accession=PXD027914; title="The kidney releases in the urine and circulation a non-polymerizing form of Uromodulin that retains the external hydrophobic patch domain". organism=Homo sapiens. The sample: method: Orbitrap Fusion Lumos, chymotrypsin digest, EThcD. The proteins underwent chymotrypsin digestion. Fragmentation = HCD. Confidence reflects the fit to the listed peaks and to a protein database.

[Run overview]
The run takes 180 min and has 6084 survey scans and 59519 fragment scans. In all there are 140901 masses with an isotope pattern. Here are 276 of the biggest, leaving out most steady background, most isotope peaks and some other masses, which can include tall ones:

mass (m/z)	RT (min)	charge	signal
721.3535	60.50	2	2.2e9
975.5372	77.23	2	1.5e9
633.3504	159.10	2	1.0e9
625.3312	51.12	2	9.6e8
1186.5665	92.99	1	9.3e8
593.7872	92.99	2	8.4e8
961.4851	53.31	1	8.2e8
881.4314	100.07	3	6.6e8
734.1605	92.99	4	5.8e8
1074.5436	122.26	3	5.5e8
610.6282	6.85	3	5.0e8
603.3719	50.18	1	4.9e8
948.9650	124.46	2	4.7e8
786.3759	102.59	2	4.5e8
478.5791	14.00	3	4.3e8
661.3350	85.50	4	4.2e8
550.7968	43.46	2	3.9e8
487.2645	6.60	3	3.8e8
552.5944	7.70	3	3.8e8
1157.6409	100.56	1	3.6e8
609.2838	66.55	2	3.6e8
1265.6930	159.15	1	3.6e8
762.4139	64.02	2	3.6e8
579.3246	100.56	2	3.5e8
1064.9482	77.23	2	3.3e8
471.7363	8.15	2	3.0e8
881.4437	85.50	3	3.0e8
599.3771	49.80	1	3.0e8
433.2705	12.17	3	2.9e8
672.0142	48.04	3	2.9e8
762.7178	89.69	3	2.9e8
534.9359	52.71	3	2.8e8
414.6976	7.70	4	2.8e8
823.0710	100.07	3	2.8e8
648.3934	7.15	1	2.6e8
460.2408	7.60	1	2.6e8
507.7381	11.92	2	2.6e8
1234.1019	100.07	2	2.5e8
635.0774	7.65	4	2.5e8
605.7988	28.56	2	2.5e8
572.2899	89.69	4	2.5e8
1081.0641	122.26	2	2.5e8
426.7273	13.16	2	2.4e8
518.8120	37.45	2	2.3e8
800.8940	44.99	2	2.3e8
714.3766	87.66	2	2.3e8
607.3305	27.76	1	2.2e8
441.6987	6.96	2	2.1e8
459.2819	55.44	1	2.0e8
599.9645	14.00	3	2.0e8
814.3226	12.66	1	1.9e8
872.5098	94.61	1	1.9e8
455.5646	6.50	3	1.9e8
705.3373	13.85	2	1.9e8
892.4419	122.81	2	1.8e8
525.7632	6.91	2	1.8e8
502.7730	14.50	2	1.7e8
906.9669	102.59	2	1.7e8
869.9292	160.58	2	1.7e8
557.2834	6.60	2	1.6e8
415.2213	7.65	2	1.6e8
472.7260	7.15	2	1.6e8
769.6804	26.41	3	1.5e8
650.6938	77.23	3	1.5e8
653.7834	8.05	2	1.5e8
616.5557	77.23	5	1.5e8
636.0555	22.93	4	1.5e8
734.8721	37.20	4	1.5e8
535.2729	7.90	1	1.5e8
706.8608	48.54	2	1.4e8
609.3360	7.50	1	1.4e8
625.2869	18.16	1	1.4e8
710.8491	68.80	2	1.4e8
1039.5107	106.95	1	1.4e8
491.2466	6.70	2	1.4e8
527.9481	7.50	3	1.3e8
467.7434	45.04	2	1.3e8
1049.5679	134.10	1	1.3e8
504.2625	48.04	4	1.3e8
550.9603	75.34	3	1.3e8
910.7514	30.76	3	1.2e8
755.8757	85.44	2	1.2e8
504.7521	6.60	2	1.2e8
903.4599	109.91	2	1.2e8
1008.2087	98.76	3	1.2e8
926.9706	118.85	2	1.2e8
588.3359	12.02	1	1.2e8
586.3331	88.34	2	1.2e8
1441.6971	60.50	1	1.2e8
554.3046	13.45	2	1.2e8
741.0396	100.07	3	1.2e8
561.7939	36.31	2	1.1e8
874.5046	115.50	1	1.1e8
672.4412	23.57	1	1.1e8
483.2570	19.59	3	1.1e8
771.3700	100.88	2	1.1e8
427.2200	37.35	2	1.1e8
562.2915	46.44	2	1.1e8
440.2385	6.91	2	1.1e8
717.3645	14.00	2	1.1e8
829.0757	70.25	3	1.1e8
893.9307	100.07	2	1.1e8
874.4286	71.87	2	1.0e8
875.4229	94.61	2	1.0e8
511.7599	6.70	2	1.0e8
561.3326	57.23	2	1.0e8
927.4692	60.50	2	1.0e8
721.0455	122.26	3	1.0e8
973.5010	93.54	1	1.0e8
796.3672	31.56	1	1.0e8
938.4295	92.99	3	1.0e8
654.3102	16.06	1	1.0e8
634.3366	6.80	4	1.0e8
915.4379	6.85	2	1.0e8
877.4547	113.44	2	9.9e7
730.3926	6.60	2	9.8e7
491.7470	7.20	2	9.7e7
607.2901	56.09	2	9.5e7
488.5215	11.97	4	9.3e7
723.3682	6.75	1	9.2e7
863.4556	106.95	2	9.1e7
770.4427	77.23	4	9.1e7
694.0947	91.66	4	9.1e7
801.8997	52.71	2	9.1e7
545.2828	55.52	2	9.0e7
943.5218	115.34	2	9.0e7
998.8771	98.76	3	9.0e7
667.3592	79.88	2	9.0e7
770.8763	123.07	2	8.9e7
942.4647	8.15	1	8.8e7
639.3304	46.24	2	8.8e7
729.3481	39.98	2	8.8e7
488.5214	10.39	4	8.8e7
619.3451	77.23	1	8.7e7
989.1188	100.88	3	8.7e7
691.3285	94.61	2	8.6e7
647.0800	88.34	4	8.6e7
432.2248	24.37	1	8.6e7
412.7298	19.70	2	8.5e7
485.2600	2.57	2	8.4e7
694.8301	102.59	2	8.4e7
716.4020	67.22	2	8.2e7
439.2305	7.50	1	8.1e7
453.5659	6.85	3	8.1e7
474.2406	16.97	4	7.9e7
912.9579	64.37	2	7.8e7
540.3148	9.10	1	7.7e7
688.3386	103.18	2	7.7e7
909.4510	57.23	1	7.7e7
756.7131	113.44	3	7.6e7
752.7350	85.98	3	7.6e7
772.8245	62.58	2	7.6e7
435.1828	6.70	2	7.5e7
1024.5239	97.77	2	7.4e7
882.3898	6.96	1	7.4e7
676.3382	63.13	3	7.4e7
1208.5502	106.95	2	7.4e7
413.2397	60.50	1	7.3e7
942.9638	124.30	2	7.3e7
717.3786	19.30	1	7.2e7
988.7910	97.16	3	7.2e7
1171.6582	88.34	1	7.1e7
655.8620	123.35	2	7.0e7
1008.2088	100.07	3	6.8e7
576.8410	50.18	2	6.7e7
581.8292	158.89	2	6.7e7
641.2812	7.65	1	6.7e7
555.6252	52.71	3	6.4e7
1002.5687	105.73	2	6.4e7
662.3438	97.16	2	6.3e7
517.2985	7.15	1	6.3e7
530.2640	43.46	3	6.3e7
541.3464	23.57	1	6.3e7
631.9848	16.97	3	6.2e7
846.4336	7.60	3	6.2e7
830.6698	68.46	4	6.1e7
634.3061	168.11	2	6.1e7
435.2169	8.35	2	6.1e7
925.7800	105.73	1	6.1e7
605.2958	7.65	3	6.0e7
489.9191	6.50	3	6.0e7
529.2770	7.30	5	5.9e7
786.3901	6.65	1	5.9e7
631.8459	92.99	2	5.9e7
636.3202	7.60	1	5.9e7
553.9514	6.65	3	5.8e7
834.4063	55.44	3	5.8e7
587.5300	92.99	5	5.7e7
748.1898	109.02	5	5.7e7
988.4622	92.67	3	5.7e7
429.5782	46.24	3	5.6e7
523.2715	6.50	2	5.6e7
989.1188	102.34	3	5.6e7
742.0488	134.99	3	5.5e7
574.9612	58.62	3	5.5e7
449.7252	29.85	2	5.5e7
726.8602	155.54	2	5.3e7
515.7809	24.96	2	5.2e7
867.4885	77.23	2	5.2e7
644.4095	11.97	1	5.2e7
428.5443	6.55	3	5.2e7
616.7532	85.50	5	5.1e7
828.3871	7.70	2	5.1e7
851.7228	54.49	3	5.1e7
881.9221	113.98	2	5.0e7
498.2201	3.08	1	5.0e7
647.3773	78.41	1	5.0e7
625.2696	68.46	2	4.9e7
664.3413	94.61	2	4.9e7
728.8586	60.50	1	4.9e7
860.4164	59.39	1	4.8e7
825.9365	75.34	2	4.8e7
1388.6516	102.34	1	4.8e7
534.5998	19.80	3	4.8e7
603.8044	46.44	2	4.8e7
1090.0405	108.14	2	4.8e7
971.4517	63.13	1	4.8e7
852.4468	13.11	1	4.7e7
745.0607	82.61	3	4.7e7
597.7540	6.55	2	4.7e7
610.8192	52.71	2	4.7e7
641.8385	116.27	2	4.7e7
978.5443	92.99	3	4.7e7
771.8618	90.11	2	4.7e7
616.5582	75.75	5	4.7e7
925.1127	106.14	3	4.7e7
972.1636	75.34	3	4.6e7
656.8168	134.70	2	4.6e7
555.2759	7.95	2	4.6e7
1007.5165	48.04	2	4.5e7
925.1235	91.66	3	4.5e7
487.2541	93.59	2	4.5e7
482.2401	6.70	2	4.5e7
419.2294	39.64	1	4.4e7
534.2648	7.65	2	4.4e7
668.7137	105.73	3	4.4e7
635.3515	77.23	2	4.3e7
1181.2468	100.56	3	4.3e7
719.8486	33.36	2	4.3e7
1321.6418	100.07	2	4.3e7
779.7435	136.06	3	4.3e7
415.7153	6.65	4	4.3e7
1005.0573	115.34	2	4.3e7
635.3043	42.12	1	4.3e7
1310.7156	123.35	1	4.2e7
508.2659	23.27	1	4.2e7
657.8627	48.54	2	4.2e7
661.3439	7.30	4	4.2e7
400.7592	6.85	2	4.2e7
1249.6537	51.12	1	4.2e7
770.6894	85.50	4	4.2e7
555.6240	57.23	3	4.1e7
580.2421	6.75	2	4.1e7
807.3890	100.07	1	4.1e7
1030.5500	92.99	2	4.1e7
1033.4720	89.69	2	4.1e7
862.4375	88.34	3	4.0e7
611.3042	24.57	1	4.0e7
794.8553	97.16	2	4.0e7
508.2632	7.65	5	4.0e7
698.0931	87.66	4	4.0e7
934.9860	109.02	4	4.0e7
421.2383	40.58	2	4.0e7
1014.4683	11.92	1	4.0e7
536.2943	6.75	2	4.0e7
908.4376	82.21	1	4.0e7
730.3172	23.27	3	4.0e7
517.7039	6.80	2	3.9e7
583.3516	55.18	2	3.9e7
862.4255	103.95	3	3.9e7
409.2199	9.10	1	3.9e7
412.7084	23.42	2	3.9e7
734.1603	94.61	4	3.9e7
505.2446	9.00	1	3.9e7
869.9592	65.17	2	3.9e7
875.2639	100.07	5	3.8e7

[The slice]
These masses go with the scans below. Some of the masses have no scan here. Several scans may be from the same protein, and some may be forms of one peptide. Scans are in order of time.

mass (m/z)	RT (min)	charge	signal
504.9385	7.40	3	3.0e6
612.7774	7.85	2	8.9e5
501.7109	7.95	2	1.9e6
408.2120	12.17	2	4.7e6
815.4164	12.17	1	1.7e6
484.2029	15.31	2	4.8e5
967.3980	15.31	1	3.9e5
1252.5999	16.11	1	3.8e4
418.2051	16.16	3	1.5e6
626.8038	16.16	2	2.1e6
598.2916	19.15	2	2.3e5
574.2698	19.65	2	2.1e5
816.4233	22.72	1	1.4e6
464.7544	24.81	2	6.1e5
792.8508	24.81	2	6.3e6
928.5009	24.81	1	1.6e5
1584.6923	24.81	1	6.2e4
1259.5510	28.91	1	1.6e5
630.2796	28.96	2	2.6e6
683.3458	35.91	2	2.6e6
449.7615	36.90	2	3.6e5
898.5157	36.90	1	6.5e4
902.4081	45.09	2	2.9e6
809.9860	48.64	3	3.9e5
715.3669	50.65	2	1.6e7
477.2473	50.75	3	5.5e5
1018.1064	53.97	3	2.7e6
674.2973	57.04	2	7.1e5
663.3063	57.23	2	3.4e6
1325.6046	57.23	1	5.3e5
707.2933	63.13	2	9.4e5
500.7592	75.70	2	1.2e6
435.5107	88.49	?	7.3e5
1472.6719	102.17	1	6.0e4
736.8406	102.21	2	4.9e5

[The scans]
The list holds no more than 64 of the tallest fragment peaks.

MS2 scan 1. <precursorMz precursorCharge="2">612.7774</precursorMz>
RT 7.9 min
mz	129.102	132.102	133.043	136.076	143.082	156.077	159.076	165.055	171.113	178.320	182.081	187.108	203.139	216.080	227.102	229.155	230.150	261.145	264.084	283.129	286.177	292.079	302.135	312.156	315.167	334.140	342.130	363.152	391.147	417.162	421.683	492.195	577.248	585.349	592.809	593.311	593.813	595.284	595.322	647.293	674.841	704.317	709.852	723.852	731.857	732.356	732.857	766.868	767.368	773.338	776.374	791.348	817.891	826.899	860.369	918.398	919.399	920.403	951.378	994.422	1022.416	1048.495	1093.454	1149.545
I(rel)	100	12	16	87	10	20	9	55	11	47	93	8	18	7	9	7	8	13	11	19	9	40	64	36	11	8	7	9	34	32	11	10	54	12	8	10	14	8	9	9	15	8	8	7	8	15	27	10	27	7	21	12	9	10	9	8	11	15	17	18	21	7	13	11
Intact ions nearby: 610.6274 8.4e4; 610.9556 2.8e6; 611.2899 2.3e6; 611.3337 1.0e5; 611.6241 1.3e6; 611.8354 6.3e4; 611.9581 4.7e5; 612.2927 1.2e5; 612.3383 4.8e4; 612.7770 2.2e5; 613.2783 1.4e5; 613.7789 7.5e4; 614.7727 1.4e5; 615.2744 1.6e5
Best match: TRTC[+57.0215]QGSC[+57.0215]AAL (probable, 90%)
From: IgGFc-binding protein (FCGBP, Q9Y6R7)
Labelled peaks:
  1022.416 b9
  203.139 y2
  994.422 a9
  951.378 b8
  133.043 imm(C(cam))
  1093.454 b10
  132.102 y1
  791.348 b7
  647.293 b5
  704.317 b6
  773.338 b7-H2O

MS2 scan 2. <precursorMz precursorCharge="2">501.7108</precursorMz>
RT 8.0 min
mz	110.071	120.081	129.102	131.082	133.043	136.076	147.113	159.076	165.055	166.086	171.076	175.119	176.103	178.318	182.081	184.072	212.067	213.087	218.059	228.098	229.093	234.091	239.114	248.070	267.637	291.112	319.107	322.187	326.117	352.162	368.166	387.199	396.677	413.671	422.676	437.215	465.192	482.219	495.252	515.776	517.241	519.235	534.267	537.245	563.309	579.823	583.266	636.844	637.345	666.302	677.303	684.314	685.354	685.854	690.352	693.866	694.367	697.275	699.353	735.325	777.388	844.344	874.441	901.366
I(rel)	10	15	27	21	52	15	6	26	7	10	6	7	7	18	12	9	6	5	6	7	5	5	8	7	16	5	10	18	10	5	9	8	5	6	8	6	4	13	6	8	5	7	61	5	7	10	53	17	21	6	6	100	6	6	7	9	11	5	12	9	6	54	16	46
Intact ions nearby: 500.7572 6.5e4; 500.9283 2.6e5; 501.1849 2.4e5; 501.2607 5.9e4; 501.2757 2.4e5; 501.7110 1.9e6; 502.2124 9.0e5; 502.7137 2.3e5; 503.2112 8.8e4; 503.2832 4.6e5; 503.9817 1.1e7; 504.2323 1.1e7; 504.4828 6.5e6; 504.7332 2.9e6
Best match: TGC[+57.0215]TTRC[+57.0215]F (secure, 99%)
From: IgGFc-binding protein (FCGBP, Q9Y6R7)
Labelled peaks:
  684.314 y5
  844.344 y6
  583.266 y4
  133.043 imm(C(cam))
  901.366 y7
  159.076 b2
  131.082 a2
  120.081 imm(F)
  482.219 y3
  166.086 y1
  319.107 b3
  326.117 y2
  422.676 y6++
  519.235 C[+57.0215]TTR internal
  677.303 b6
  413.671 y6-H2O++
  666.302 y5-H2O
  218.059 GC[+57.0215] internal
  291.112 a3
  465.192 y3-NH3

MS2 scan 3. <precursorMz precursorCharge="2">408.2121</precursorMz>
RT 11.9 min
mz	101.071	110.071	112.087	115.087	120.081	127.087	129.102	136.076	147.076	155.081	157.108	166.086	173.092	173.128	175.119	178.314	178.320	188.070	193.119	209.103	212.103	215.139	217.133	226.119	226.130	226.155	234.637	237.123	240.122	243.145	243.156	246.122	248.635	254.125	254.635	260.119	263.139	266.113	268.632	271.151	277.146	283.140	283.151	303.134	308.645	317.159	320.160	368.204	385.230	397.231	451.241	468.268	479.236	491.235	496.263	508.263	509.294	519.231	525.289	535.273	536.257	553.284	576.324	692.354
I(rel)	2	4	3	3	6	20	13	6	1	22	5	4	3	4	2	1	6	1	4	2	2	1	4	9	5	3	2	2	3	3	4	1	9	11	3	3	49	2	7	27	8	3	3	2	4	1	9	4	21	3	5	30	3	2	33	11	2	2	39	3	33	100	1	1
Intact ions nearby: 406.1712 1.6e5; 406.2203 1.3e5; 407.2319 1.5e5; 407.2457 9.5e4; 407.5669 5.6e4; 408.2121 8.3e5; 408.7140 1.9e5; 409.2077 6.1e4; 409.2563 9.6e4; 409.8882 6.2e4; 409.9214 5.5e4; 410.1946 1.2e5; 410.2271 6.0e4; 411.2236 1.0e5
Best match: RNPQGPF (probable, 85%); or none of these (outside chance, 15%)
From: IgGFc-binding protein (FCGBP, Q9Y6R7)
Labelled peaks:
  553.284 b5
  263.139 y2
  525.289 a5
  496.263 b4
  536.257 b5-NH3
  468.268 a4
  271.151 b2
  155.081 GP internal
  127.087 GP-CO internal
  254.125 b2-NH3
  226.119 PQ internal
  320.160 y3
  248.635 b4++
  277.146 b5++
  268.632 b5-NH3++
  120.081 imm(F)
  243.156 a2
  166.086 y1
  368.204 b3
  535.273 b5-H2O
  479.236 b4-NH3
  112.087 imm(R-NH3)
  240.122 b4-NH3++
  283.140 PQG internal
  212.103 NP internal
  101.071 imm(Q)
  317.159 b6-NH3++

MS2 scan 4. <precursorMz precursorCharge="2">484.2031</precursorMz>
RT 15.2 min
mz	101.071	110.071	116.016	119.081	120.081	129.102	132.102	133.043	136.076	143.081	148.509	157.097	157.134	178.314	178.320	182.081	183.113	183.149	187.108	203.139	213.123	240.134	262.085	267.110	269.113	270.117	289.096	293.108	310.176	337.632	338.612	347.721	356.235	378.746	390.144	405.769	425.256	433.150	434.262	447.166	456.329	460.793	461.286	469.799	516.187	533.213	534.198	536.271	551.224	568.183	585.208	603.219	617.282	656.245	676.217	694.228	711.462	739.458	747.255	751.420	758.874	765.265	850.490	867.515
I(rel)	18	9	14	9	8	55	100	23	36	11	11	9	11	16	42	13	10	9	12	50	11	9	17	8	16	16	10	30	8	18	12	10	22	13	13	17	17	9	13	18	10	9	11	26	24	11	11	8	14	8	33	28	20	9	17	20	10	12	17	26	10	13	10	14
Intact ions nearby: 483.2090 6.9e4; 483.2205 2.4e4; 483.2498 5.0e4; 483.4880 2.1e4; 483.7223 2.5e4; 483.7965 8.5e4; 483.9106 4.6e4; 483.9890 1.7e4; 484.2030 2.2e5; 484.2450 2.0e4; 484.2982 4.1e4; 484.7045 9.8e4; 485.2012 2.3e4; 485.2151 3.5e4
Compared with scan 1, the neutral mass is about 257.15 Da lighter. The peaks in common include that scan's y1 and y2. Moved by the same mass: scan 1's b5 to 390.144 (b3 here), b6 to 447.166 (b4 here), b7 to 534.198 (b5 here), b8 to 694.228 (b6 here), b9 to 765.265 (b7 here).
Best match: TC[+57.0215]QGSC[+57.0215]AAL (secure, 99%)
From: IgGFc-binding protein (FCGBP, Q9Y6R7)
Labelled peaks:
  132.102 y1
  203.139 y2
  516.187 b5-H2O
  133.043 imm(C(cam))
  694.228 b6
  101.071 imm(Q)
  447.166 b4
  747.255 b7-H2O
  262.085 b2
  676.217 b6-H2O
  390.144 b3
  765.265 b7
  534.198 b5
  433.150 C[+57.0215]QGS internal

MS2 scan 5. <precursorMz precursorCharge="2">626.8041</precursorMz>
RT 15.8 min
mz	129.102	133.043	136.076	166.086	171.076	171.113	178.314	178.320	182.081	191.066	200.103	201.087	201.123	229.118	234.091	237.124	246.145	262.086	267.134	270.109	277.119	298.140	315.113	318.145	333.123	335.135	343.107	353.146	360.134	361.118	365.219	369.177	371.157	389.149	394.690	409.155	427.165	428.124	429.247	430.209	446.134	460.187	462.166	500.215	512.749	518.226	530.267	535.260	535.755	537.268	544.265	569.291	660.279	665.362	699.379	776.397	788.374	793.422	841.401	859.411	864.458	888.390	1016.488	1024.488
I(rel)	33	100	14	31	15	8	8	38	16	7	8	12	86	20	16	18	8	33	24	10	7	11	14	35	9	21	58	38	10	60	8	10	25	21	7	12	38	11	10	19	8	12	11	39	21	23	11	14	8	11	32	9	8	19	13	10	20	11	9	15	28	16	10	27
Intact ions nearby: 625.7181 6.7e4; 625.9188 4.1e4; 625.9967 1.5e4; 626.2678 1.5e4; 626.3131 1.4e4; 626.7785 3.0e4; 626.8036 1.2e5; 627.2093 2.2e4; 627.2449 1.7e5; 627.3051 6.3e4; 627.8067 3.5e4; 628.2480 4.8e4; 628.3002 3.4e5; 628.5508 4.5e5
Best match: DLC[+57.0215]AQKGDKAF (secure, 99%)
From: IgGFc-binding protein (FCGBP, Q9Y6R7)
Labelled peaks:
  133.043 imm(C(cam))
  201.123 a2
  544.265 b10++
  166.086 y1
  864.458 y8
  1024.488 y9
  512.749 y9++
  389.149 b3
  229.118 b2
  665.362 y6
  237.124 y2
  888.390 b8
  535.260 b10-H2O++
  460.187 b4
  793.422 y7
  537.268 y5
  776.397 y7-NH3
  360.134 C[+57.0215]AQ internal
  429.247 KGDK internal
  1016.488 b9
  569.291 y10++
  535.755 b10-NH3++
  365.219 y3

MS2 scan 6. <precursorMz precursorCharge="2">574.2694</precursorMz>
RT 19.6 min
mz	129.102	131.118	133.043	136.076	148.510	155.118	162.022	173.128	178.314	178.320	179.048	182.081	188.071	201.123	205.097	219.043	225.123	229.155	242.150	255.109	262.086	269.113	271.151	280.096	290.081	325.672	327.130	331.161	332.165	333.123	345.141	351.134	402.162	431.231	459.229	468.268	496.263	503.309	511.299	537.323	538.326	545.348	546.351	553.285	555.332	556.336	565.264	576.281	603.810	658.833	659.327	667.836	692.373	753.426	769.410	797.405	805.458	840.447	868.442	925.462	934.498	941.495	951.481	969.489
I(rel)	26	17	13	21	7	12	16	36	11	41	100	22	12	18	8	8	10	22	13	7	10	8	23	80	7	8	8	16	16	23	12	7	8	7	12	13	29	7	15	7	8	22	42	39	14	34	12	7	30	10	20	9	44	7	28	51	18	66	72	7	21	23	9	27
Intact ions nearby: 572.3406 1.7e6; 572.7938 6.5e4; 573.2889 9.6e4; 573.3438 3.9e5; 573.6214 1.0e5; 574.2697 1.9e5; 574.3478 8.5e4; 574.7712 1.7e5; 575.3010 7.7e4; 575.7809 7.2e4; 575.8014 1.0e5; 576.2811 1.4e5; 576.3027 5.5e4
Compared with scan 3, this peptide measures about 332.11 Da heavier. Recurring here: scan 3's b2, b4 and b5.
Best match: RNPQGPFATC[+57.0215] (secure, 99%)
From: IgGFc-binding protein (FCGBP, Q9Y6R7)
Labelled peaks:
  179.048 y1
  280.096 y2
  868.442 b8
  840.447 a8
  797.405 b7
  553.285 b5
  496.263 b4
  769.410 a7
  969.489 b9
  333.123 y3-H2O
  271.151 b2
  941.495 a9
  133.043 imm(C(cam))
  468.268 a4
  565.264 precursor-H2O++
  262.086 y2-H2O
  951.481 b9-H2O
  325.672 b6++
  351.134 y3

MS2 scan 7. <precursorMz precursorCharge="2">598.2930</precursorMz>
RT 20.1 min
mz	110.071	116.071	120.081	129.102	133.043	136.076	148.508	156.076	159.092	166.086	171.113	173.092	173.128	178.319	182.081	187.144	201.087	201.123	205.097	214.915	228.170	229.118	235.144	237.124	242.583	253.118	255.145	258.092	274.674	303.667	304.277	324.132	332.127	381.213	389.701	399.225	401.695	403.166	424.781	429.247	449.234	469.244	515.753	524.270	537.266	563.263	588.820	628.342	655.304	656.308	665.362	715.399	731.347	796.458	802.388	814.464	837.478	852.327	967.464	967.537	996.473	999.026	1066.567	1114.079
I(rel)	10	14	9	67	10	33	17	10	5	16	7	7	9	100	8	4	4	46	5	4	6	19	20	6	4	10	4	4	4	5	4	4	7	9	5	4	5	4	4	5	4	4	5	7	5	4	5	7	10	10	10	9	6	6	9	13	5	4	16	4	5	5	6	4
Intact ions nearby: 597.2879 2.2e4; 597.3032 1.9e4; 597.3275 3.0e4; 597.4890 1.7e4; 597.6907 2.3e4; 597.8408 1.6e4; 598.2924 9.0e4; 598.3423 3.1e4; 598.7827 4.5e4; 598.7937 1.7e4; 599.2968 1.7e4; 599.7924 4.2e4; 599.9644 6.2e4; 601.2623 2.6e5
Compared with scan 5, the neutral mass is about 57.02 Da lighter. The peaks in common include that scan's b2, y1, y2, y5 and y6. Shifted by that mass, divided by the ion's charge: scan 5's b3 to 332.127, b4 to 403.166, b10++ to 515.753, y9 to 967.464.
Best match: DLCAQKGDKAF (secure, 99%)
From: IgGFc-binding protein (FCGBP, Q9Y6R7)
Labelled peaks:
  201.123 a2
  229.118 b2
  166.086 y1
  967.464 y9
  665.362 y6
  120.081 imm(F)
  332.127 b3
  237.124 y2
  429.247 KGDK internal
  537.266 y5
  515.753 b10++
  403.166 b4

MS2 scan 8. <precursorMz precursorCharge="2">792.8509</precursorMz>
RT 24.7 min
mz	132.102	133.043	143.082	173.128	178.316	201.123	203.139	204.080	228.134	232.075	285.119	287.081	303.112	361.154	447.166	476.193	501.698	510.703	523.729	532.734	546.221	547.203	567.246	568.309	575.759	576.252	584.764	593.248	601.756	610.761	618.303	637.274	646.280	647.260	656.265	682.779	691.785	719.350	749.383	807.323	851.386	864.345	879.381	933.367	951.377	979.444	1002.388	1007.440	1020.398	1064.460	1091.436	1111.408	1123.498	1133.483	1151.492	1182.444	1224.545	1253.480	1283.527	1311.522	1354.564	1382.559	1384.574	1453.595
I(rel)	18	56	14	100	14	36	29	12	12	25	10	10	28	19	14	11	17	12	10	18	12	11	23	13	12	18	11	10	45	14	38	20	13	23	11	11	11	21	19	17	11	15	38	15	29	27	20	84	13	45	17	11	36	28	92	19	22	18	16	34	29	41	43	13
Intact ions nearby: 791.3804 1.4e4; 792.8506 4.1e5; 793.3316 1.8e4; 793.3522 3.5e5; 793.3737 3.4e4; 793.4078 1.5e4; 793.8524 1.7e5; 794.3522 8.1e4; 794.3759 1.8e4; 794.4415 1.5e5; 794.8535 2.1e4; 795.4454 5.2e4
Relative to scan 1, this peptide measures about 360.15 Da heavier. The peaks in common include that scan's y1 and y2. Moved by the same mass: that scan's b5 to 1007.440 (b8 here), b6 to 1064.460 (b9 here), b7 to 1151.492 (b10 here), b8 to 1311.522 (b11 here), b9 to 1382.559 (b12 here).
Best match: SIC[+57.0215]TRTC[+57.0215]QGSC[+57.0215]AAL (secure, 99%)
From: IgGFc-binding protein (FCGBP, Q9Y6R7)
Labelled peaks:
  173.128 a2
  1151.492 b10
  1007.440 b8
  133.043 imm(C(cam))
  1064.460 b9
  1384.574 y12
  1382.559 b12
  879.381 b7
  618.303 b5
  201.123 b2
  1123.498 y10
  1311.522 b11
  1354.564 a12
  203.139 y2
  1133.483 b10-H2O
  303.112 C[+57.0215]AA internal
  979.444 a8
  232.075 C[+57.0215]A internal
  567.246 b10-H2O++
  647.260 b11-H2O++
  1224.545 y11
  719.350 b6
  361.154 b3
  532.734 b9++
  132.102 y1
  576.252 b10++
  1283.527 a11
  447.166 TC[+57.0215]QG internal
  143.082 AA internal
  1453.595 b13
  204.080 C[+57.0215]A-CO internal
  682.779 b12-H2O++
  851.386 a7
  691.785 b12++
  656.265 b11++
  523.729 b9-H2O++

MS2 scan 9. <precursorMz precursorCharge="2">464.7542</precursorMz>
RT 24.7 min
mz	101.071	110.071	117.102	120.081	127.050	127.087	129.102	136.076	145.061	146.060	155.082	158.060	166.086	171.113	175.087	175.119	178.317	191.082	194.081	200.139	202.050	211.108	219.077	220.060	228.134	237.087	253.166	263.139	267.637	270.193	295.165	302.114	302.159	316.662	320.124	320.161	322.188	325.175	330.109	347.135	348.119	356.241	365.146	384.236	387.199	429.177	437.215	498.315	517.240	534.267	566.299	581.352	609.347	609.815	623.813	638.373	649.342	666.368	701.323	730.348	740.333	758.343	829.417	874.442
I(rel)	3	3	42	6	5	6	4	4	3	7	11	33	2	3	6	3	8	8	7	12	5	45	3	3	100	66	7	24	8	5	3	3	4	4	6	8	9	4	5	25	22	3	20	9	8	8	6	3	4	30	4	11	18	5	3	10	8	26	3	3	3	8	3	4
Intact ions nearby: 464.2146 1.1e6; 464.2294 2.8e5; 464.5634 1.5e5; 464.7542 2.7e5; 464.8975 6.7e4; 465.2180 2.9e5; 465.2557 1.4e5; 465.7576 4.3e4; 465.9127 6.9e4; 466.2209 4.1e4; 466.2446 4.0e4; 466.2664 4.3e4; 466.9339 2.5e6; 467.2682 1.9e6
Against scan 3, this peptide measures about 113.08 Da heavier. Recurring here: that scan's y1, y2 and y3. Moved by the same mass: that scan's b2 to 384.236 (b3 here), b4 to 609.347 (b5 here), b5 to 666.368 (b6 here).
Best match: LRNPQGPF (secure, 99%)
From: IgGFc-binding protein (FCGBP, Q9Y6R7)
Labelled peaks:
  666.368 b6
  263.139 y2
  609.347 b5
  581.352 a5
  638.373 a6
  384.236 b3
  649.342 b6-NH3
  320.161 y3
  253.166 b2-NH3
  120.081 imm(F)
  270.193 b2
  325.175 b6-NH3++
  101.071 imm(Q)
  356.241 a3
  166.086 y1

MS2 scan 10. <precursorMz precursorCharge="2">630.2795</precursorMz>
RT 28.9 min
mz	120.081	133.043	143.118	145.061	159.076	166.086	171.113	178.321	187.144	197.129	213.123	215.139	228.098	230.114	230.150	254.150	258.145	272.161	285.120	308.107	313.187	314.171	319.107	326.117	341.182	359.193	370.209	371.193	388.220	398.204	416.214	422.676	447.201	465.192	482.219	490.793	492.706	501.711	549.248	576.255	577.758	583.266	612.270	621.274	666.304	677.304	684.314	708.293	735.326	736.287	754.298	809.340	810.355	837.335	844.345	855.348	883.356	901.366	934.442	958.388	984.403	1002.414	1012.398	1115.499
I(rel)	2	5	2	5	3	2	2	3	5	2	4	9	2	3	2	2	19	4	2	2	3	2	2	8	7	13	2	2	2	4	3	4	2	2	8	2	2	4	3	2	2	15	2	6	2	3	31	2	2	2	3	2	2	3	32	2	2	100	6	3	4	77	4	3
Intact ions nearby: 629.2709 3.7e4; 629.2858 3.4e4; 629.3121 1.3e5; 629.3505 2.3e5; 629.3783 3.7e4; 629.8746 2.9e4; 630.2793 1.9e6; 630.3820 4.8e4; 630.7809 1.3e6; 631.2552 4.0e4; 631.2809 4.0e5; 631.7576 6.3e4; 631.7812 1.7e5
Compared with scan 2, this peptide measures about 257.14 Da heavier. The peaks in common include that scan's y1, y2, y3, y4, y5, y6, y6++ and y7. Moved by the same mass: scan 2's b2 to 416.214 (b5 here), b6 to 934.442 (b9 here).
Best match: SGLTGC[+57.0215]TTRC[+57.0215]F (secure, 99%)
From: IgGFc-binding protein (FCGBP, Q9Y6R7)
Labelled peaks:
  901.366 y7
  1002.414 y8
  844.345 y6
  684.314 y5
  258.145 b3
  583.266 y4
  359.193 b4
  215.139 LT internal
  482.219 y3
  326.117 y2
  341.182 b4-H2O
  934.442 b9
  621.274 precursor-H2O++
  187.144 LT-CO internal
  133.043 imm(C(cam))
  145.061 b2
  422.676 y6++
  984.403 y8-H2O
  272.161 GLT internal
  501.711 y8++
  398.204 b5-H2O
  549.248 y9-H2O++
  159.076 TG internal
  1115.499 y9
  416.214 b5
  577.758 y10-H2O++
  166.086 y1
  254.150 GLT-H2O internal
  319.107 TGC[+57.0215] internal
  120.081 imm(F)
  492.706 y8-H2O++
  143.118 GL-CO internal
  883.356 y7-H2O
  388.220 a5
  197.129 LT-H2O internal
  230.150 a3
  308.107 y2-H2O
  465.192 y3-NH3
  171.113 GL internal
  666.304 y5-H2O

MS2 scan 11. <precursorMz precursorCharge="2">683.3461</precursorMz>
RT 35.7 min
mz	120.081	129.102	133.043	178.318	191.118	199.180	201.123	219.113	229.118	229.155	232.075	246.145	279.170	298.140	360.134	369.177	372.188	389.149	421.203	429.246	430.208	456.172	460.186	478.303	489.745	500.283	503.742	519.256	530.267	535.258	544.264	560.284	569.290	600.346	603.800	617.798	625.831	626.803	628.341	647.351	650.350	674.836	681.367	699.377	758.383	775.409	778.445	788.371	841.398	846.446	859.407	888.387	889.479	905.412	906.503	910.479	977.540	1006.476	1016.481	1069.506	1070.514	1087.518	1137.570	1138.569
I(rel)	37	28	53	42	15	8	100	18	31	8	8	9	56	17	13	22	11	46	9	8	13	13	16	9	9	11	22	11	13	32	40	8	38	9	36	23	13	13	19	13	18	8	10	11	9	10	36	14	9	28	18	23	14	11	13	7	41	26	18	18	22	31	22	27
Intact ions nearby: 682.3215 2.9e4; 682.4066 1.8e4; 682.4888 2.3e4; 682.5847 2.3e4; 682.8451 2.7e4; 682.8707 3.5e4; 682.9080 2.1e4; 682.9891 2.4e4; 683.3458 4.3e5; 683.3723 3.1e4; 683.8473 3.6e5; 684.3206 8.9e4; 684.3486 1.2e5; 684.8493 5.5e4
Relative to scan 5, this peptide measures about 113.08 Da heavier. Recurring here: scan 5's b2, b3, b4, b8, b9 and b10++. Moved by the same mass: that scan's y1 to 279.170 (y2 here), y3 to 478.303 (y4 here), y5 to 650.350 (y6 here), y6 to 778.445 (y7 here), y7 to 906.503 (y8 here).
Best match: DLC[+57.0215]AQKGDKAFL (secure, 99%)
From: IgGFc-binding protein (FCGBP, Q9Y6R7)
Labelled peaks:
  201.123 a2
  279.170 y2
  133.043 imm(C(cam))
  389.149 b3
  977.540 y9
  544.264 b10++
  569.290 y10++
  120.081 imm(F)
  778.445 y7
  535.258 b10-H2O++
  229.118 b2
  1087.518 b10
  1138.569 y10 iso1
  617.798 b11++
  888.387 b8
  1070.514 b10-H2O iso1
  1137.570 y10
  650.350 y6
  1016.481 b9
  1069.506 b10-H2O
  219.113 AF internal
  460.186 b4
  191.118 AF-CO internal
  889.479 y8-NH3
  360.134 C[+57.0215]AQ internal
  906.503 y8
  625.831 y11++
  372.188 GDKA internal
  478.303 y4
  429.246 KGDK internal
  232.075 C[+57.0215]A internal
  560.284 y10-H2O++
  674.836 precursor-NH3++

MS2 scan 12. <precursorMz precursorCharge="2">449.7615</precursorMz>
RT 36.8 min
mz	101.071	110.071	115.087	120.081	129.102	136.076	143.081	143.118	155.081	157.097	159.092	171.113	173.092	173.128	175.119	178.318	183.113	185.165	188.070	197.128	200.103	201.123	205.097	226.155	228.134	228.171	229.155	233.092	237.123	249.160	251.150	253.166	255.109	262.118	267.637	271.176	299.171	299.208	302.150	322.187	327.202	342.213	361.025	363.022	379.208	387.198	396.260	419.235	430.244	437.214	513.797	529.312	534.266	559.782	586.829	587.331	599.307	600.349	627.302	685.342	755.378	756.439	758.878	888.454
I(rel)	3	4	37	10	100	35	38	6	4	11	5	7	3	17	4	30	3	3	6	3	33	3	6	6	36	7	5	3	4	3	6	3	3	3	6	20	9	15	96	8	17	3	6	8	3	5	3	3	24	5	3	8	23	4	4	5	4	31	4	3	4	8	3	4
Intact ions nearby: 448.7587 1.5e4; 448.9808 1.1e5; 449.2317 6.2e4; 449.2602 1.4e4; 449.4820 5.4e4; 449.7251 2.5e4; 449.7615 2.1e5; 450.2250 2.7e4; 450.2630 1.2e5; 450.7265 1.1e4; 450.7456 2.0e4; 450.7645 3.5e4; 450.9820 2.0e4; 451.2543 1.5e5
Best match: AAGVAVKPW (secure, 99%)
From: IgGFc-binding protein (FCGBP, Q9Y6R7)
Labelled peaks:
  302.150 y2
  143.081 b2
  115.087 a2
  228.134 AGV internal
  200.103 b3
  600.349 y5
  430.244 y3
  271.176 a4
  327.202 GVAV internal
  299.208 AVK internal
  299.171 b4
  756.439 y7
  529.312 y4
  205.097 y1
  159.092 imm(W)
  396.260 AVKP internal

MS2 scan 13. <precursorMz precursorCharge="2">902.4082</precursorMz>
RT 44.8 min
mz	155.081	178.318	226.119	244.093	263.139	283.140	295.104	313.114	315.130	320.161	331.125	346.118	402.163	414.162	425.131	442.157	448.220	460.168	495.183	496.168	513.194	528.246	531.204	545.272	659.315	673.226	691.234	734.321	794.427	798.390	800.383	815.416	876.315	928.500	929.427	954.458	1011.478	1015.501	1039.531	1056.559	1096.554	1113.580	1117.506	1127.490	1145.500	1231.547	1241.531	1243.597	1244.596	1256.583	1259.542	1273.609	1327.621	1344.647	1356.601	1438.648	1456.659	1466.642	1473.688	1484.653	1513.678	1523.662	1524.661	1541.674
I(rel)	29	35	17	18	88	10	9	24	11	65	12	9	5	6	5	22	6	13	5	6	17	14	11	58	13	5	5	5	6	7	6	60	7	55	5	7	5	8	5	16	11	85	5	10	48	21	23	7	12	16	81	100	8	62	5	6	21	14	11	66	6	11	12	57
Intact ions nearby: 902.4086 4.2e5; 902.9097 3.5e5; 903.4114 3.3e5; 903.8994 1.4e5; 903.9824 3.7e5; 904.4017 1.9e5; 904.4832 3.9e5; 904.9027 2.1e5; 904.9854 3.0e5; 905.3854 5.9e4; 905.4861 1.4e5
Compared with scan 9, the neutral mass is about 875.31 Da heavier. The peaks in common include that scan's y2 and y3. Moved by the same mass: that scan's b2 to 1145.500 (b10 here), b3 to 1259.542 (b11 here), b5 to 1484.653 (b13 here), b6 to 1541.674 (b14 here).
Best match: ESNEAC[+57.0215]GQLRNPQGPF (secure, 99%)
From: IgGFc-binding protein (FCGBP, Q9Y6R7)
Labelled peaks:
  1273.609 y11
  263.139 y2
  1113.580 y10
  1259.542 b11
  1484.653 b13
  320.161 y3
  1344.647 y12
  815.416 y7
  545.272 y5
  1541.674 b14
  928.500 y8
  1145.500 b10
  155.081 GP internal
  313.114 b3-H2O
  1241.531 b11-H2O
  442.157 b4-H2O
  1456.659 y13-NH3
  1231.547 a11
  244.093 NE internal
  226.119 PQ internal
  513.194 b5-H2O
  1056.559 y9
  1256.583 y11-NH3
  1466.642 b13-H2O
  528.246 y5-NH3
  460.168 b4
  659.315 y6
  1524.661 b14-NH3
  331.125 b3
  315.130 NEA internal
  531.204 b5
  1523.662 b14-H2O
  1096.554 y10-NH3
  1473.688 y13
  1127.490 b10-H2O
  283.140 PQG internal
  346.118 C[+57.0215]GQ internal
  1327.621 y12-NH3
  876.315 b8
  798.390 y7-NH3
  1513.678 a14
  448.220 y4
  402.163 SNEA internal
  691.234 b6
  1117.506 a10
  673.226 b6-H2O
  1039.531 y9-NH3
  734.321 b13-NH3++
  1356.601 b12

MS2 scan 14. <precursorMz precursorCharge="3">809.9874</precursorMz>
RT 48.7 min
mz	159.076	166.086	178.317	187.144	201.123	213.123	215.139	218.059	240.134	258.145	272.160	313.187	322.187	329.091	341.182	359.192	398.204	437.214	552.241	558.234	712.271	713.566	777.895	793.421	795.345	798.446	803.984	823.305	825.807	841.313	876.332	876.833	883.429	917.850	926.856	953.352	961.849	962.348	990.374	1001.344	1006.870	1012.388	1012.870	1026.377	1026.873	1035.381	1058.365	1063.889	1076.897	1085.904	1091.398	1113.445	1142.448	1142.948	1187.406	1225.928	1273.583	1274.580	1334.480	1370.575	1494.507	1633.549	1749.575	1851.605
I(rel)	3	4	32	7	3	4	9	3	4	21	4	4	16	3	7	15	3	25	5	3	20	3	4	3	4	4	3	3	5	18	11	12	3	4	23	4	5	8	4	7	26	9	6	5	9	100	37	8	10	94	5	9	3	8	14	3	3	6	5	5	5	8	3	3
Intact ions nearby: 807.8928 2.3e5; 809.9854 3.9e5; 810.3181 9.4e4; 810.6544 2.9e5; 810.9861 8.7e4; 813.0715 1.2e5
Relative to scan 10, this peptide measures about 1168.40 Da heavier. Recurring here: that scan's b3, b4 and y1. Moved by the same mass, divided by the ion's charge: scan 10's y2 to 1494.507 (y11 here), y6++ to 1006.870 (y15++ here), y8++ to 1085.904 (y17++ here).
Best match: SGLTGC[+57.0215]TTRC[+57.0215]FEGC[+57.0215]EC[+57.0215]DDRF (secure, 99%)
From: IgGFc-binding protein (FCGBP, Q9Y6R7)
Labelled peaks:
  1035.381 y16++
  1085.904 y17++
  1058.365 y8
  1006.870 y15++
  437.214 y3
  926.856 y14++
  258.145 b3
  712.271 y5
  841.313 y6
  322.187 y2
  359.192 b4
  1187.406 y9
  876.833 y13++ iso1
  876.332 y13++
  1076.897 y17-H2O++
  215.139 LT internal
  1026.873 y16-NH3++
  1142.948 y18++ iso1
  187.144 LT-CO internal
  341.182 b4-H2O
  1001.344 y7
  1494.507 y11
  825.807 y12++
  1334.480 y10
  552.241 y4
  1370.575 b12
  1026.377 y16-H2O++
  272.160 GLT internal
  166.086 y1
  917.850 y14-H2O++
  240.134 b3-H2O
  1142.448 y18++
  823.305 y6-H2O
  803.984 precursor-H2O+++
  218.059 GC[+57.0215] internal
  398.204 b5-H2O
  159.076 TG internal
  558.234 b6-H2O

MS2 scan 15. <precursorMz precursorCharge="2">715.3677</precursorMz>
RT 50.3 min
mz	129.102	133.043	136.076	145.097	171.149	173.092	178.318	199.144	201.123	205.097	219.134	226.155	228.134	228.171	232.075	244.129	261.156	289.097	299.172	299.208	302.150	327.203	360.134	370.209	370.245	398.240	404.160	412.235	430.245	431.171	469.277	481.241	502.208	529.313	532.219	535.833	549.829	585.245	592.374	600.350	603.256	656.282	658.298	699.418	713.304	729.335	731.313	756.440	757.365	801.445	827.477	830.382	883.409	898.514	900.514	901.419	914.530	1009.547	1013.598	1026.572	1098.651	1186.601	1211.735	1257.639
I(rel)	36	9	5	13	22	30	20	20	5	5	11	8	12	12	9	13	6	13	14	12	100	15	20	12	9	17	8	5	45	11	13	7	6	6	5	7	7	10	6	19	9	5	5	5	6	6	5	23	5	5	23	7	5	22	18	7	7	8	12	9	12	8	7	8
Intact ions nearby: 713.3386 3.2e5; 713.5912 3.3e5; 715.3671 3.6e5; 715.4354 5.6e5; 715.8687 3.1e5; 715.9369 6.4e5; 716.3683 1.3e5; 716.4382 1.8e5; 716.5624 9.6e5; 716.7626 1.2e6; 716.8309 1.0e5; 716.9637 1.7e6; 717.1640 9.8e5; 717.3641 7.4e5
Compared with scan 12, this peptide measures about 531.21 Da heavier. Shared peaks include scan 12's y1, y2, y3, y4, y5 and y7. Moved by the same mass: that scan's b3 to 731.313 (b8 here), b4 to 830.382 (b9 here).
Best match: TAAC[+57.0215]QAAGVAVKPW (secure, 99%)
From: IgGFc-binding protein (FCGBP, Q9Y6R7)
Labelled peaks:
  302.150 y2
  430.245 y3
  173.092 b2
  827.477 y8
  756.440 y7
  898.514 y9
  360.134 AC[+57.0215]Q internal
  600.350 y5
  327.203 GVAV internal
  299.172 AAGV internal
  244.129 b3
  145.097 a2
  289.097 C[+57.0215]Q internal
  228.171 VK internal
  299.208 AVK internal
  228.134 AGV internal
  370.209 y7-NH3++
  431.171 AAC[+57.0215]Q internal
  585.245 b6-H2O
  603.256 b6
  133.043 imm(C(cam))
  1026.572 y10
  232.075 AC[+57.0215] internal
  226.155 KP internal
  404.160 b4
  1186.601 y11
  1257.639 y12
  1009.547 y10-NH3
  830.382 b9
  901.419 b10
  529.313 y4
  713.304 b8-H2O
  532.219 b5
  731.313 b8
  412.235 y3-H2O
  699.418 y6
  883.409 b10-H2O
  656.282 b7-H2O
  205.097 y1

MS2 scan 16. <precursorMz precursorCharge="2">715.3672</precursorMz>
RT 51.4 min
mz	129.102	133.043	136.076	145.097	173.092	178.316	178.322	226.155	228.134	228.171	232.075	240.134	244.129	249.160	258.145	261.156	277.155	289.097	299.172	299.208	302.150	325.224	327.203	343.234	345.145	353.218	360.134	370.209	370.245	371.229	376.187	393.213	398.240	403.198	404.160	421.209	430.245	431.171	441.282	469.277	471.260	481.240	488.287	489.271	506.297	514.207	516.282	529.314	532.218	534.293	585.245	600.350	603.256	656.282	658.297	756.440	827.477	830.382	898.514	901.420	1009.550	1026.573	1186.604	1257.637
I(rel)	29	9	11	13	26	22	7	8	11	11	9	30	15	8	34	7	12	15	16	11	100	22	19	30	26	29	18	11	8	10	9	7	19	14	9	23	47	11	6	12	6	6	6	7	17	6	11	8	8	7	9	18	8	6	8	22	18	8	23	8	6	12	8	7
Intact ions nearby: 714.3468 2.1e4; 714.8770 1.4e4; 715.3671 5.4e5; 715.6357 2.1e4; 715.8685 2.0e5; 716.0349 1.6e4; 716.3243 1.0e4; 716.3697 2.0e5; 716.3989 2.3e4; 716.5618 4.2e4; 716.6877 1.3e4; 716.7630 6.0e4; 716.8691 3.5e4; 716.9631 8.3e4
Same precursor as scan 15. The peaks in common include that scan's y4, y5, y7, y8, y9, y10, y11 and y12.
Best match: TAAC[+57.0215]QAAGVAVKPW (secure, 99%)
From: IgGFc-binding protein (FCGBP, Q9Y6R7)
Labelled peaks:
  302.150 y2
  430.245 y3
  173.092 b2
  898.514 y9
  756.440 y7
  325.224 VKP internal
  327.203 GVAV internal
  827.477 y8
  600.350 y5
  360.134 AC[+57.0215]Q internal
  299.172 AAGV internal
  244.129 b3
  289.097 C[+57.0215]Q internal
  145.097 a2
  1026.573 y10
  431.171 AAC[+57.0215]Q internal
  370.209 y7-NH3++
  299.208 AVK internal
  228.134 AGV internal
  228.171 VK internal
  585.245 b6-H2O
  404.160 b4
  133.043 imm(C(cam))
  232.075 AC[+57.0215] internal
  901.420 b10
  603.256 b6
  830.382 b9
  226.155 KP internal
  529.314 y4
  532.218 b5
  1186.604 y11
  1257.637 y12
  656.282 b7-H2O
  514.207 b5-H2O
  1009.550 y10-NH3

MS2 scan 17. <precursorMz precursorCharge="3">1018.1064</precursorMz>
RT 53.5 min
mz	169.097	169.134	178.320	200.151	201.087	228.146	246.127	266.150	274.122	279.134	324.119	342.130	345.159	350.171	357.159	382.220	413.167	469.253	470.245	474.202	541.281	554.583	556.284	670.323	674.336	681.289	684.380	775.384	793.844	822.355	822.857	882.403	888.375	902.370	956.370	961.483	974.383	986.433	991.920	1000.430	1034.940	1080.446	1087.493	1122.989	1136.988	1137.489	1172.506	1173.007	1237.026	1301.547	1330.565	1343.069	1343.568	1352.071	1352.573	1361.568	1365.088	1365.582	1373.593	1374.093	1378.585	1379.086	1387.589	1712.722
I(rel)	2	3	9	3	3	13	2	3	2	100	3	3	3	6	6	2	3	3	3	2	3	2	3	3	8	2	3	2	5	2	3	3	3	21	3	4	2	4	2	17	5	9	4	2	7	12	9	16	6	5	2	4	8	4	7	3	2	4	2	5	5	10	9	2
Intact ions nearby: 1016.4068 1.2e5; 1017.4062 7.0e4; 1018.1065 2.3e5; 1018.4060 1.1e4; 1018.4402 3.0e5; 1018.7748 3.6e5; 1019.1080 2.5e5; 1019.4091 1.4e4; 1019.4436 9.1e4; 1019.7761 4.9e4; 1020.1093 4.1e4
Best match: RAPGSSKGC[+57.0215]GEGC[+57.0215]GPQGC[+57.0215]PVC[+57.0215]LAEETAPY (secure, 99%)
From: IgGFc-binding protein (FCGBP, Q9Y6R7)
Labelled peaks:
  279.134 y2
  902.370 b18++
  1000.430 b20++
  1173.007 b23++ iso1
  228.146 b2
  1137.489 b22++ iso1
  1379.086 b27-NH3++
  1172.506 b23++
  1387.589 b27++
  1080.446 b21++
  1343.568 b14-H2O
  1352.573 b26++ iso1
  1136.988 b22++
  1237.026 b24++
  350.171 y3
  357.159 C[+57.0215]PV internal
  1378.585 b27-H2O++
  793.844 b16++
  1301.547 b25++
  1343.069 b26-H2O++
  1087.493 b11
  1352.071 b26++
  556.284 b6
  200.151 a2
  469.253 b5
  345.159 C[+57.0215]LA internal
  670.323 PVC[+57.0215]LAE internal
  541.281 PVC[+57.0215]LA internal
  684.380 b7
  470.245 PVC[+57.0215]L internal
  201.087 AE internal
  822.857 b17++ iso1
  1361.568 b14
  822.355 b17++
  681.289 b14++
  382.220 b4
  274.122 C[+57.0215]L internal
  474.202 C[+57.0215]LAE internal
  991.920 b20-NH3++
  246.127 C[+57.0215]L-CO internal
  169.097 AP internal

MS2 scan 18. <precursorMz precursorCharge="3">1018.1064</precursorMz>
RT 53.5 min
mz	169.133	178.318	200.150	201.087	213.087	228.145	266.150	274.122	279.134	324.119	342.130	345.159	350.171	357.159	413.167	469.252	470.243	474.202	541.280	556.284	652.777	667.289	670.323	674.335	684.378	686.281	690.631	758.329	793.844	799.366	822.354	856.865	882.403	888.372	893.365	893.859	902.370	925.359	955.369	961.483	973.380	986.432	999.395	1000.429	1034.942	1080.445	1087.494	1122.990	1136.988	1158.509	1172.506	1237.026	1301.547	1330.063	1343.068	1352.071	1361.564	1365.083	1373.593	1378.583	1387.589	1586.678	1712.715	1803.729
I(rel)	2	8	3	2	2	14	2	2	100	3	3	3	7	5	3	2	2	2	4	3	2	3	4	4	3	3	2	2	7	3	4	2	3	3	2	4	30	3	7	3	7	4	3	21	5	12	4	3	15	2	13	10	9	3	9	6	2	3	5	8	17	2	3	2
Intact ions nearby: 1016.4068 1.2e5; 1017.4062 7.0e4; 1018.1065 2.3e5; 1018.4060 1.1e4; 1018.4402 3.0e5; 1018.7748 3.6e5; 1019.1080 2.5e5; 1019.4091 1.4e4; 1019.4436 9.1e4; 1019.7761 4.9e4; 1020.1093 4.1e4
Same precursor as scan 17 and at about the same time. The peaks in common include that scan's b22++, b23++, b24++, b25++, b26++, b27++, y2 and y3.
Best match: RAPGSSKGC[+57.0215]GEGC[+57.0215]GPQGC[+57.0215]PVC[+57.0215]LAEETAPY (secure, 99%)
From: IgGFc-binding protein (FCGBP, Q9Y6R7)
Labelled peaks:
  279.134 y2
  902.370 b18++
  1000.429 b20++
  1387.589 b27++
  1136.988 b22++
  228.145 b2
  1172.506 b23++
  1080.445 b21++
  1237.026 b24++
  1343.068 b26-H2O++
  1301.547 b25++
  1378.583 b27-H2O++
  793.844 b16++
  350.171 y3
  1352.071 b26++
  357.159 C[+57.0215]PV internal
  822.354 b17++
  893.859 b18-NH3++
  670.323 PVC[+57.0215]LAE internal
  541.280 PVC[+57.0215]LA internal
  1087.494 b11
  556.284 b6
  200.150 a2
  684.378 b7
  345.159 C[+57.0215]LA internal
  1586.678 b16
  474.202 C[+57.0215]LAE internal
  469.252 b5
  201.087 AE internal
  1361.564 b14
  652.777 b13++
  1803.729 b18
  470.243 PVC[+57.0215]L internal
  274.122 C[+57.0215]L internal
  893.365 b18-H2O++

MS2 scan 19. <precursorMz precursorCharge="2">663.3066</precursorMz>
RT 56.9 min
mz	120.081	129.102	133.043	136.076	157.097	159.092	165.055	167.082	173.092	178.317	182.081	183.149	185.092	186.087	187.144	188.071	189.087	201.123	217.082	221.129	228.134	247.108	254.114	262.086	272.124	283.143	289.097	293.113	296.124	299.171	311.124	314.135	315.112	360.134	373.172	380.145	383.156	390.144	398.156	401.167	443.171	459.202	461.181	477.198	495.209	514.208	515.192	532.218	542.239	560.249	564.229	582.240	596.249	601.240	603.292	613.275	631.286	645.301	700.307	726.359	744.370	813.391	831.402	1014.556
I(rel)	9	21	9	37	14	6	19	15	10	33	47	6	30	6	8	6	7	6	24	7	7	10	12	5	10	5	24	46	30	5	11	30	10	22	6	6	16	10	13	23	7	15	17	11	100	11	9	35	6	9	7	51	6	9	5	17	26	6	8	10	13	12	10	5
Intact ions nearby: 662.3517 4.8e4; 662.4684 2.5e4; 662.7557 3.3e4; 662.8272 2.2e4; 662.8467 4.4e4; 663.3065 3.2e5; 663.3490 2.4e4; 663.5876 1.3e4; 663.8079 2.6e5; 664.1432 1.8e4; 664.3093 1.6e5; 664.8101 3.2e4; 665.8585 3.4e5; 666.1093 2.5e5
Best match: ATC[+57.0215]QAVLSPSEY (secure, 99%)
From: IgGFc-binding protein (FCGBP, Q9Y6R7)
Labelled peaks:
  495.209 y4
  582.240 y5
  182.081 y1
  293.113 y2-H2O
  136.076 imm(Y)
  532.218 b5
  314.135 PSE internal
  296.124 PSE-H2O internal
  185.092 SP internal
  631.286 b6
  217.082 SE internal
  289.097 C[+57.0215]Q internal
  401.167 SPSE internal
  360.134 C[+57.0215]QA internal
  461.181 b4
  613.275 b6-H2O
  459.202 C[+57.0215]QAV internal
  167.082 SP-H2O internal
  157.097 SP-CO internal
  744.370 b7
  398.156 y3
  813.391 b8-H2O
  254.114 SPS-H2O internal
  311.124 y2
  477.198 y4-H2O
  514.208 b5-H2O
  173.092 b2
  726.359 b7-H2O
  831.402 b8
  272.124 SPS internal
  315.112 b3-H2O
  390.144 TC[+57.0215]Q internal
  515.192 b5-NH3
  133.043 imm(C(cam))
  564.229 y5-H2O
  443.171 b4-H2O
  189.087 SE-CO internal
  380.145 y3-H2O
  201.123 LS internal
  262.086 TC[+57.0215] internal
  299.171 QAV internal
  603.292 a6

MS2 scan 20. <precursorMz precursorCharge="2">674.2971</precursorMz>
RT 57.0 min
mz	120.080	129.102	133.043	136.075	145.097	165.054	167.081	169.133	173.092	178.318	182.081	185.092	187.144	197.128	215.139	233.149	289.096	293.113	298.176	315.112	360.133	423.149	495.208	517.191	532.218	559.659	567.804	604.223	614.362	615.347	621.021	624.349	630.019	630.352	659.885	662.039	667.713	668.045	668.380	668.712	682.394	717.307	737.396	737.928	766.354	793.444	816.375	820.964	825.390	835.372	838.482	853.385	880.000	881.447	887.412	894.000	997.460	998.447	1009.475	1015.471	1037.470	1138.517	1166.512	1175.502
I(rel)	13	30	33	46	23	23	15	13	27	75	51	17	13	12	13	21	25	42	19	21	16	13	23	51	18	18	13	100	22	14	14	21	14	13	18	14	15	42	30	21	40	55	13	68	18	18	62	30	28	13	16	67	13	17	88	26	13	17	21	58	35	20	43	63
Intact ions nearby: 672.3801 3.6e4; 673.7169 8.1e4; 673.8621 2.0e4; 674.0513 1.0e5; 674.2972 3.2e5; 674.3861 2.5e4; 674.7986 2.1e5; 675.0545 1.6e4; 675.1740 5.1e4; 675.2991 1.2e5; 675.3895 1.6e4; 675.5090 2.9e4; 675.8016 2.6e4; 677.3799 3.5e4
Best match: unassigned

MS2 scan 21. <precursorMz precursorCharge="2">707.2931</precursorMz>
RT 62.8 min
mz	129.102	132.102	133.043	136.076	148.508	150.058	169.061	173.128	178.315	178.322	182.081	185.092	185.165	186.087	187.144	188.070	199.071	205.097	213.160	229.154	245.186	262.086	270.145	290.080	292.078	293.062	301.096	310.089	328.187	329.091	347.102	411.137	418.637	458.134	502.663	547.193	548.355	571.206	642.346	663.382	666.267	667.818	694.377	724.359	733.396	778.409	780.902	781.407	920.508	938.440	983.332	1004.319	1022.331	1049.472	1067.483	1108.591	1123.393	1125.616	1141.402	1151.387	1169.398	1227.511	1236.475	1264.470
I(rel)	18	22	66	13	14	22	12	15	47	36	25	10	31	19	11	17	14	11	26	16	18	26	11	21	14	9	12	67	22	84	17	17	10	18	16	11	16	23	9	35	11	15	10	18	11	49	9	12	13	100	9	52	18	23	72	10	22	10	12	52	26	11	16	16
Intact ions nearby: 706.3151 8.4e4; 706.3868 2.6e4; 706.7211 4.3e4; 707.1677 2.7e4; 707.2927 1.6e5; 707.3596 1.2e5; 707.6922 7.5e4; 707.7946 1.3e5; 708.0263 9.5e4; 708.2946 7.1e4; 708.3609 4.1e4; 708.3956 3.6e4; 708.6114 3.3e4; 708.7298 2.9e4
Best match: EGC[+57.0215]EC[+57.0215]DDRFLL (secure, 99%)
From: IgGFc-binding protein (FCGBP, Q9Y6R7)
Labelled peaks:
  938.440 y7
  329.091 b3-H2O
  1067.483 y8
  133.043 imm(C(cam))
  1004.319 b8-H2O
  1151.387 b9-H2O
  778.409 y6
  663.382 y5
  1169.398 b9
  262.086 C[+57.0215]E-CO internal
  1049.472 y8-H2O
  132.102 y1
  290.080 C[+57.0215]E internal
  458.134 b4-H2O
  245.186 y2
  1022.331 b8
  347.102 b3
  502.663 b8-H2O++
  1264.470 b10-H2O
  548.355 y4
  169.061 b2-H2O
  1141.402 a9
  547.193 C[+57.0215]DDR internal
  1227.511 y9

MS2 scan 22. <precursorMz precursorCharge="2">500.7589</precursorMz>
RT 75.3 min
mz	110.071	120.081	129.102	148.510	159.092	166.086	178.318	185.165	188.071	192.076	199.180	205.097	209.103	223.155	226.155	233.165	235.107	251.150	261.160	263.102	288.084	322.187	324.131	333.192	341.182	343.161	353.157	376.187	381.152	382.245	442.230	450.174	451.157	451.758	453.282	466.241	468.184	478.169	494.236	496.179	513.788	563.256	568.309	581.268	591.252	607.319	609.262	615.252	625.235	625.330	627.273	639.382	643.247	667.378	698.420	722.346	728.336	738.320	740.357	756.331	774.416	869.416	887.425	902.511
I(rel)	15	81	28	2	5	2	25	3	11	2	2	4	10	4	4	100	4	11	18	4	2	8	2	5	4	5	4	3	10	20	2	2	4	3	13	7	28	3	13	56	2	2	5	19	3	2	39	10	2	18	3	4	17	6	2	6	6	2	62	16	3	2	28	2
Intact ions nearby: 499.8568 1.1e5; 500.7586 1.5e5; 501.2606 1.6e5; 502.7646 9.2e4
Best match: LFDGDAHLL (secure, 99%)
From: IgGFc-binding protein (FCGBP, Q9Y6R7)
Labelled peaks:
  233.165 a2
  120.081 imm(F)
  740.357 y7
  887.425 y8
  382.245 y3
  625.330 y6
  261.160 b2
  756.331 b7
  110.071 imm(H)
  453.282 y4
  251.150 HL internal
  209.103 AH internal
  381.152 GDAH internal
  322.187 AHL internal
  728.336 a7
  722.346 y7-H2O
  568.309 y5
  223.155 HL-CO internal
  263.102 FD internal
  235.107 FD-CO internal
  376.187 b3
  738.320 b7-H2O
  324.131 DAH internal
  869.416 b8
  288.084 DGD internal
  607.319 y6-H2O

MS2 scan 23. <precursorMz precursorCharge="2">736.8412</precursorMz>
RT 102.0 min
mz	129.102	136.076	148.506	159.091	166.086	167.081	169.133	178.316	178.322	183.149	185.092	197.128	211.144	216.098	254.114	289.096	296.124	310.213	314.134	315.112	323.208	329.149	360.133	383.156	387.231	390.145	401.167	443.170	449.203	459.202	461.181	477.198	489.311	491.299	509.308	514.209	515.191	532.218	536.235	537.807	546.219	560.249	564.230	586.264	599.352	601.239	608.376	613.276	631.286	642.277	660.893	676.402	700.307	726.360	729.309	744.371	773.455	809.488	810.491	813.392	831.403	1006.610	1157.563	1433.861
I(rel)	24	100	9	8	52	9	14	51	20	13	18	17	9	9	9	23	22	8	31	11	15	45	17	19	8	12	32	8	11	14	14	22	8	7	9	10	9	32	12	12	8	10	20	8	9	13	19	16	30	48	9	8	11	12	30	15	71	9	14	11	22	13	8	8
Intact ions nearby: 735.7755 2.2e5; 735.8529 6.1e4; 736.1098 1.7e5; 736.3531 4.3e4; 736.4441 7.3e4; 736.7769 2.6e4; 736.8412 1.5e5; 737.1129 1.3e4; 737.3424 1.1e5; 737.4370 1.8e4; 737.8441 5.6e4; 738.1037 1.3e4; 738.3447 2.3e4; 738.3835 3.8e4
Against scan 19, the neutral mass is about 147.07 Da heavier. Shared peaks include scan 19's b4, b5, b6, b7 and b8. Shifted by that mass: scan 19's y1 to 329.149 (y2 here), y4 to 642.277 (y5 here), y5 to 729.309 (y6 here).
Best match: ATC[+57.0215]QAVLSPSEYF (secure, 99%)
From: IgGFc-binding protein (FCGBP, Q9Y6R7)
Labelled peaks:
  136.076 imm(Y)
  166.086 y1
  642.277 y5
  329.149 y2
  532.218 b5
  401.167 SPSE internal
  314.134 PSE internal
  729.309 y6
  631.286 b6
  296.124 PSE-H2O internal
  477.198 PSEY internal
  831.403 b8
  360.133 C[+57.0215]QA internal
  613.276 b6-H2O
  744.371 b7
  461.181 b4
  459.202 C[+57.0215]QAV internal
  726.360 b7-H2O
  390.145 TC[+57.0215]Q internal
  813.392 b8-H2O
  315.112 b3-H2O
  514.209 b5-H2O
  515.191 b5-NH3
  443.170 b4-H2O

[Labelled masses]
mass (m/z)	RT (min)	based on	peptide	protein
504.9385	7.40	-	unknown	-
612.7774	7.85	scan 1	TRTC[+57.0215]QGSC[+57.0215]AAL	FCGBP
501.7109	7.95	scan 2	TGC[+57.0215]TTRC[+57.0215]F	FCGBP
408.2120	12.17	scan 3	RNPQGPF	FCGBP
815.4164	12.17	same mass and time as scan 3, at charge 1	RNPQGPF	FCGBP
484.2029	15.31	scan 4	TC[+57.0215]QGSC[+57.0215]AAL	FCGBP
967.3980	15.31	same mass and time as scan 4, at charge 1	TC[+57.0215]QGSC[+57.0215]AAL	FCGBP
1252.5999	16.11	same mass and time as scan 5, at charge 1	DLC[+57.0215]AQKGDKAF	FCGBP
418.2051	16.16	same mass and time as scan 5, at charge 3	DLC[+57.0215]AQKGDKAF	FCGBP
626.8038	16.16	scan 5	DLC[+57.0215]AQKGDKAF	FCGBP
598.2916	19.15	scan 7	DLCAQKGDKAF	FCGBP
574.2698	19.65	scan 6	RNPQGPFATC[+57.0215]	FCGBP
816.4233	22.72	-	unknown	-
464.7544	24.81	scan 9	LRNPQGPF	FCGBP
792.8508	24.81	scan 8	SIC[+57.0215]TRTC[+57.0215]QGSC[+57.0215]AAL	FCGBP
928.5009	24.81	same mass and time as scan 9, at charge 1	LRNPQGPF	FCGBP
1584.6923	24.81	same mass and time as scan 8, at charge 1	SIC[+57.0215]TRTC[+57.0215]QGSC[+57.0215]AAL	FCGBP
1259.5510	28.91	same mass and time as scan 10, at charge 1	SGLTGC[+57.0215]TTRC[+57.0215]F	FCGBP
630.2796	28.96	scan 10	SGLTGC[+57.0215]TTRC[+57.0215]F	FCGBP
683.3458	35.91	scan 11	DLC[+57.0215]AQKGDKAFL	FCGBP
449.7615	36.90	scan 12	AAGVAVKPW	FCGBP
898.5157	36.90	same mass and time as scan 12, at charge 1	AAGVAVKPW	FCGBP
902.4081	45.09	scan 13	ESNEAC[+57.0215]GQLRNPQGPF	FCGBP
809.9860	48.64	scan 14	SGLTGC[+57.0215]TTRC[+57.0215]FEGC[+57.0215]EC[+57.0215]DDRF	FCGBP
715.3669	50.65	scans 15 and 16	TAAC[+57.0215]QAAGVAVKPW	FCGBP
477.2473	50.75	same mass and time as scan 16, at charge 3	TAAC[+57.0215]QAAGVAVKPW	FCGBP
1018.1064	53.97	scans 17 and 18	RAPGSSKGC[+57.0215]GEGC[+57.0215]GPQGC[+57.0215]PVC[+57.0215]LAEETAPY	FCGBP
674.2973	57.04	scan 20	unknown	-
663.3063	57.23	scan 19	ATC[+57.0215]QAVLSPSEY	FCGBP
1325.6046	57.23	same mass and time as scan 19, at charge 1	ATC[+57.0215]QAVLSPSEY	FCGBP
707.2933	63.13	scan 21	EGC[+57.0215]EC[+57.0215]DDRFLL	FCGBP
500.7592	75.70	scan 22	LFDGDAHLL	FCGBP
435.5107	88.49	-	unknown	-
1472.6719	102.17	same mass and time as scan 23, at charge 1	ATC[+57.0215]QAVLSPSEYF	FCGBP
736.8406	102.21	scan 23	ATC[+57.0215]QAVLSPSEYF	FCGBP

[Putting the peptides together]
- Scans 1, 2, 3, 4, 5, 6, 7, 8, 9, 10, 11, 12, 13, 14, 15, 16, 17, 18, 19, 21, 22 and 23: 19 peptides of IgGFc-binding protein (FCGBP, Q9Y6R7). These scans cover residues 4963-4971, 5016-5073, 5079-5090, 5098-5111 and 5128-5163 of its 5405 residues.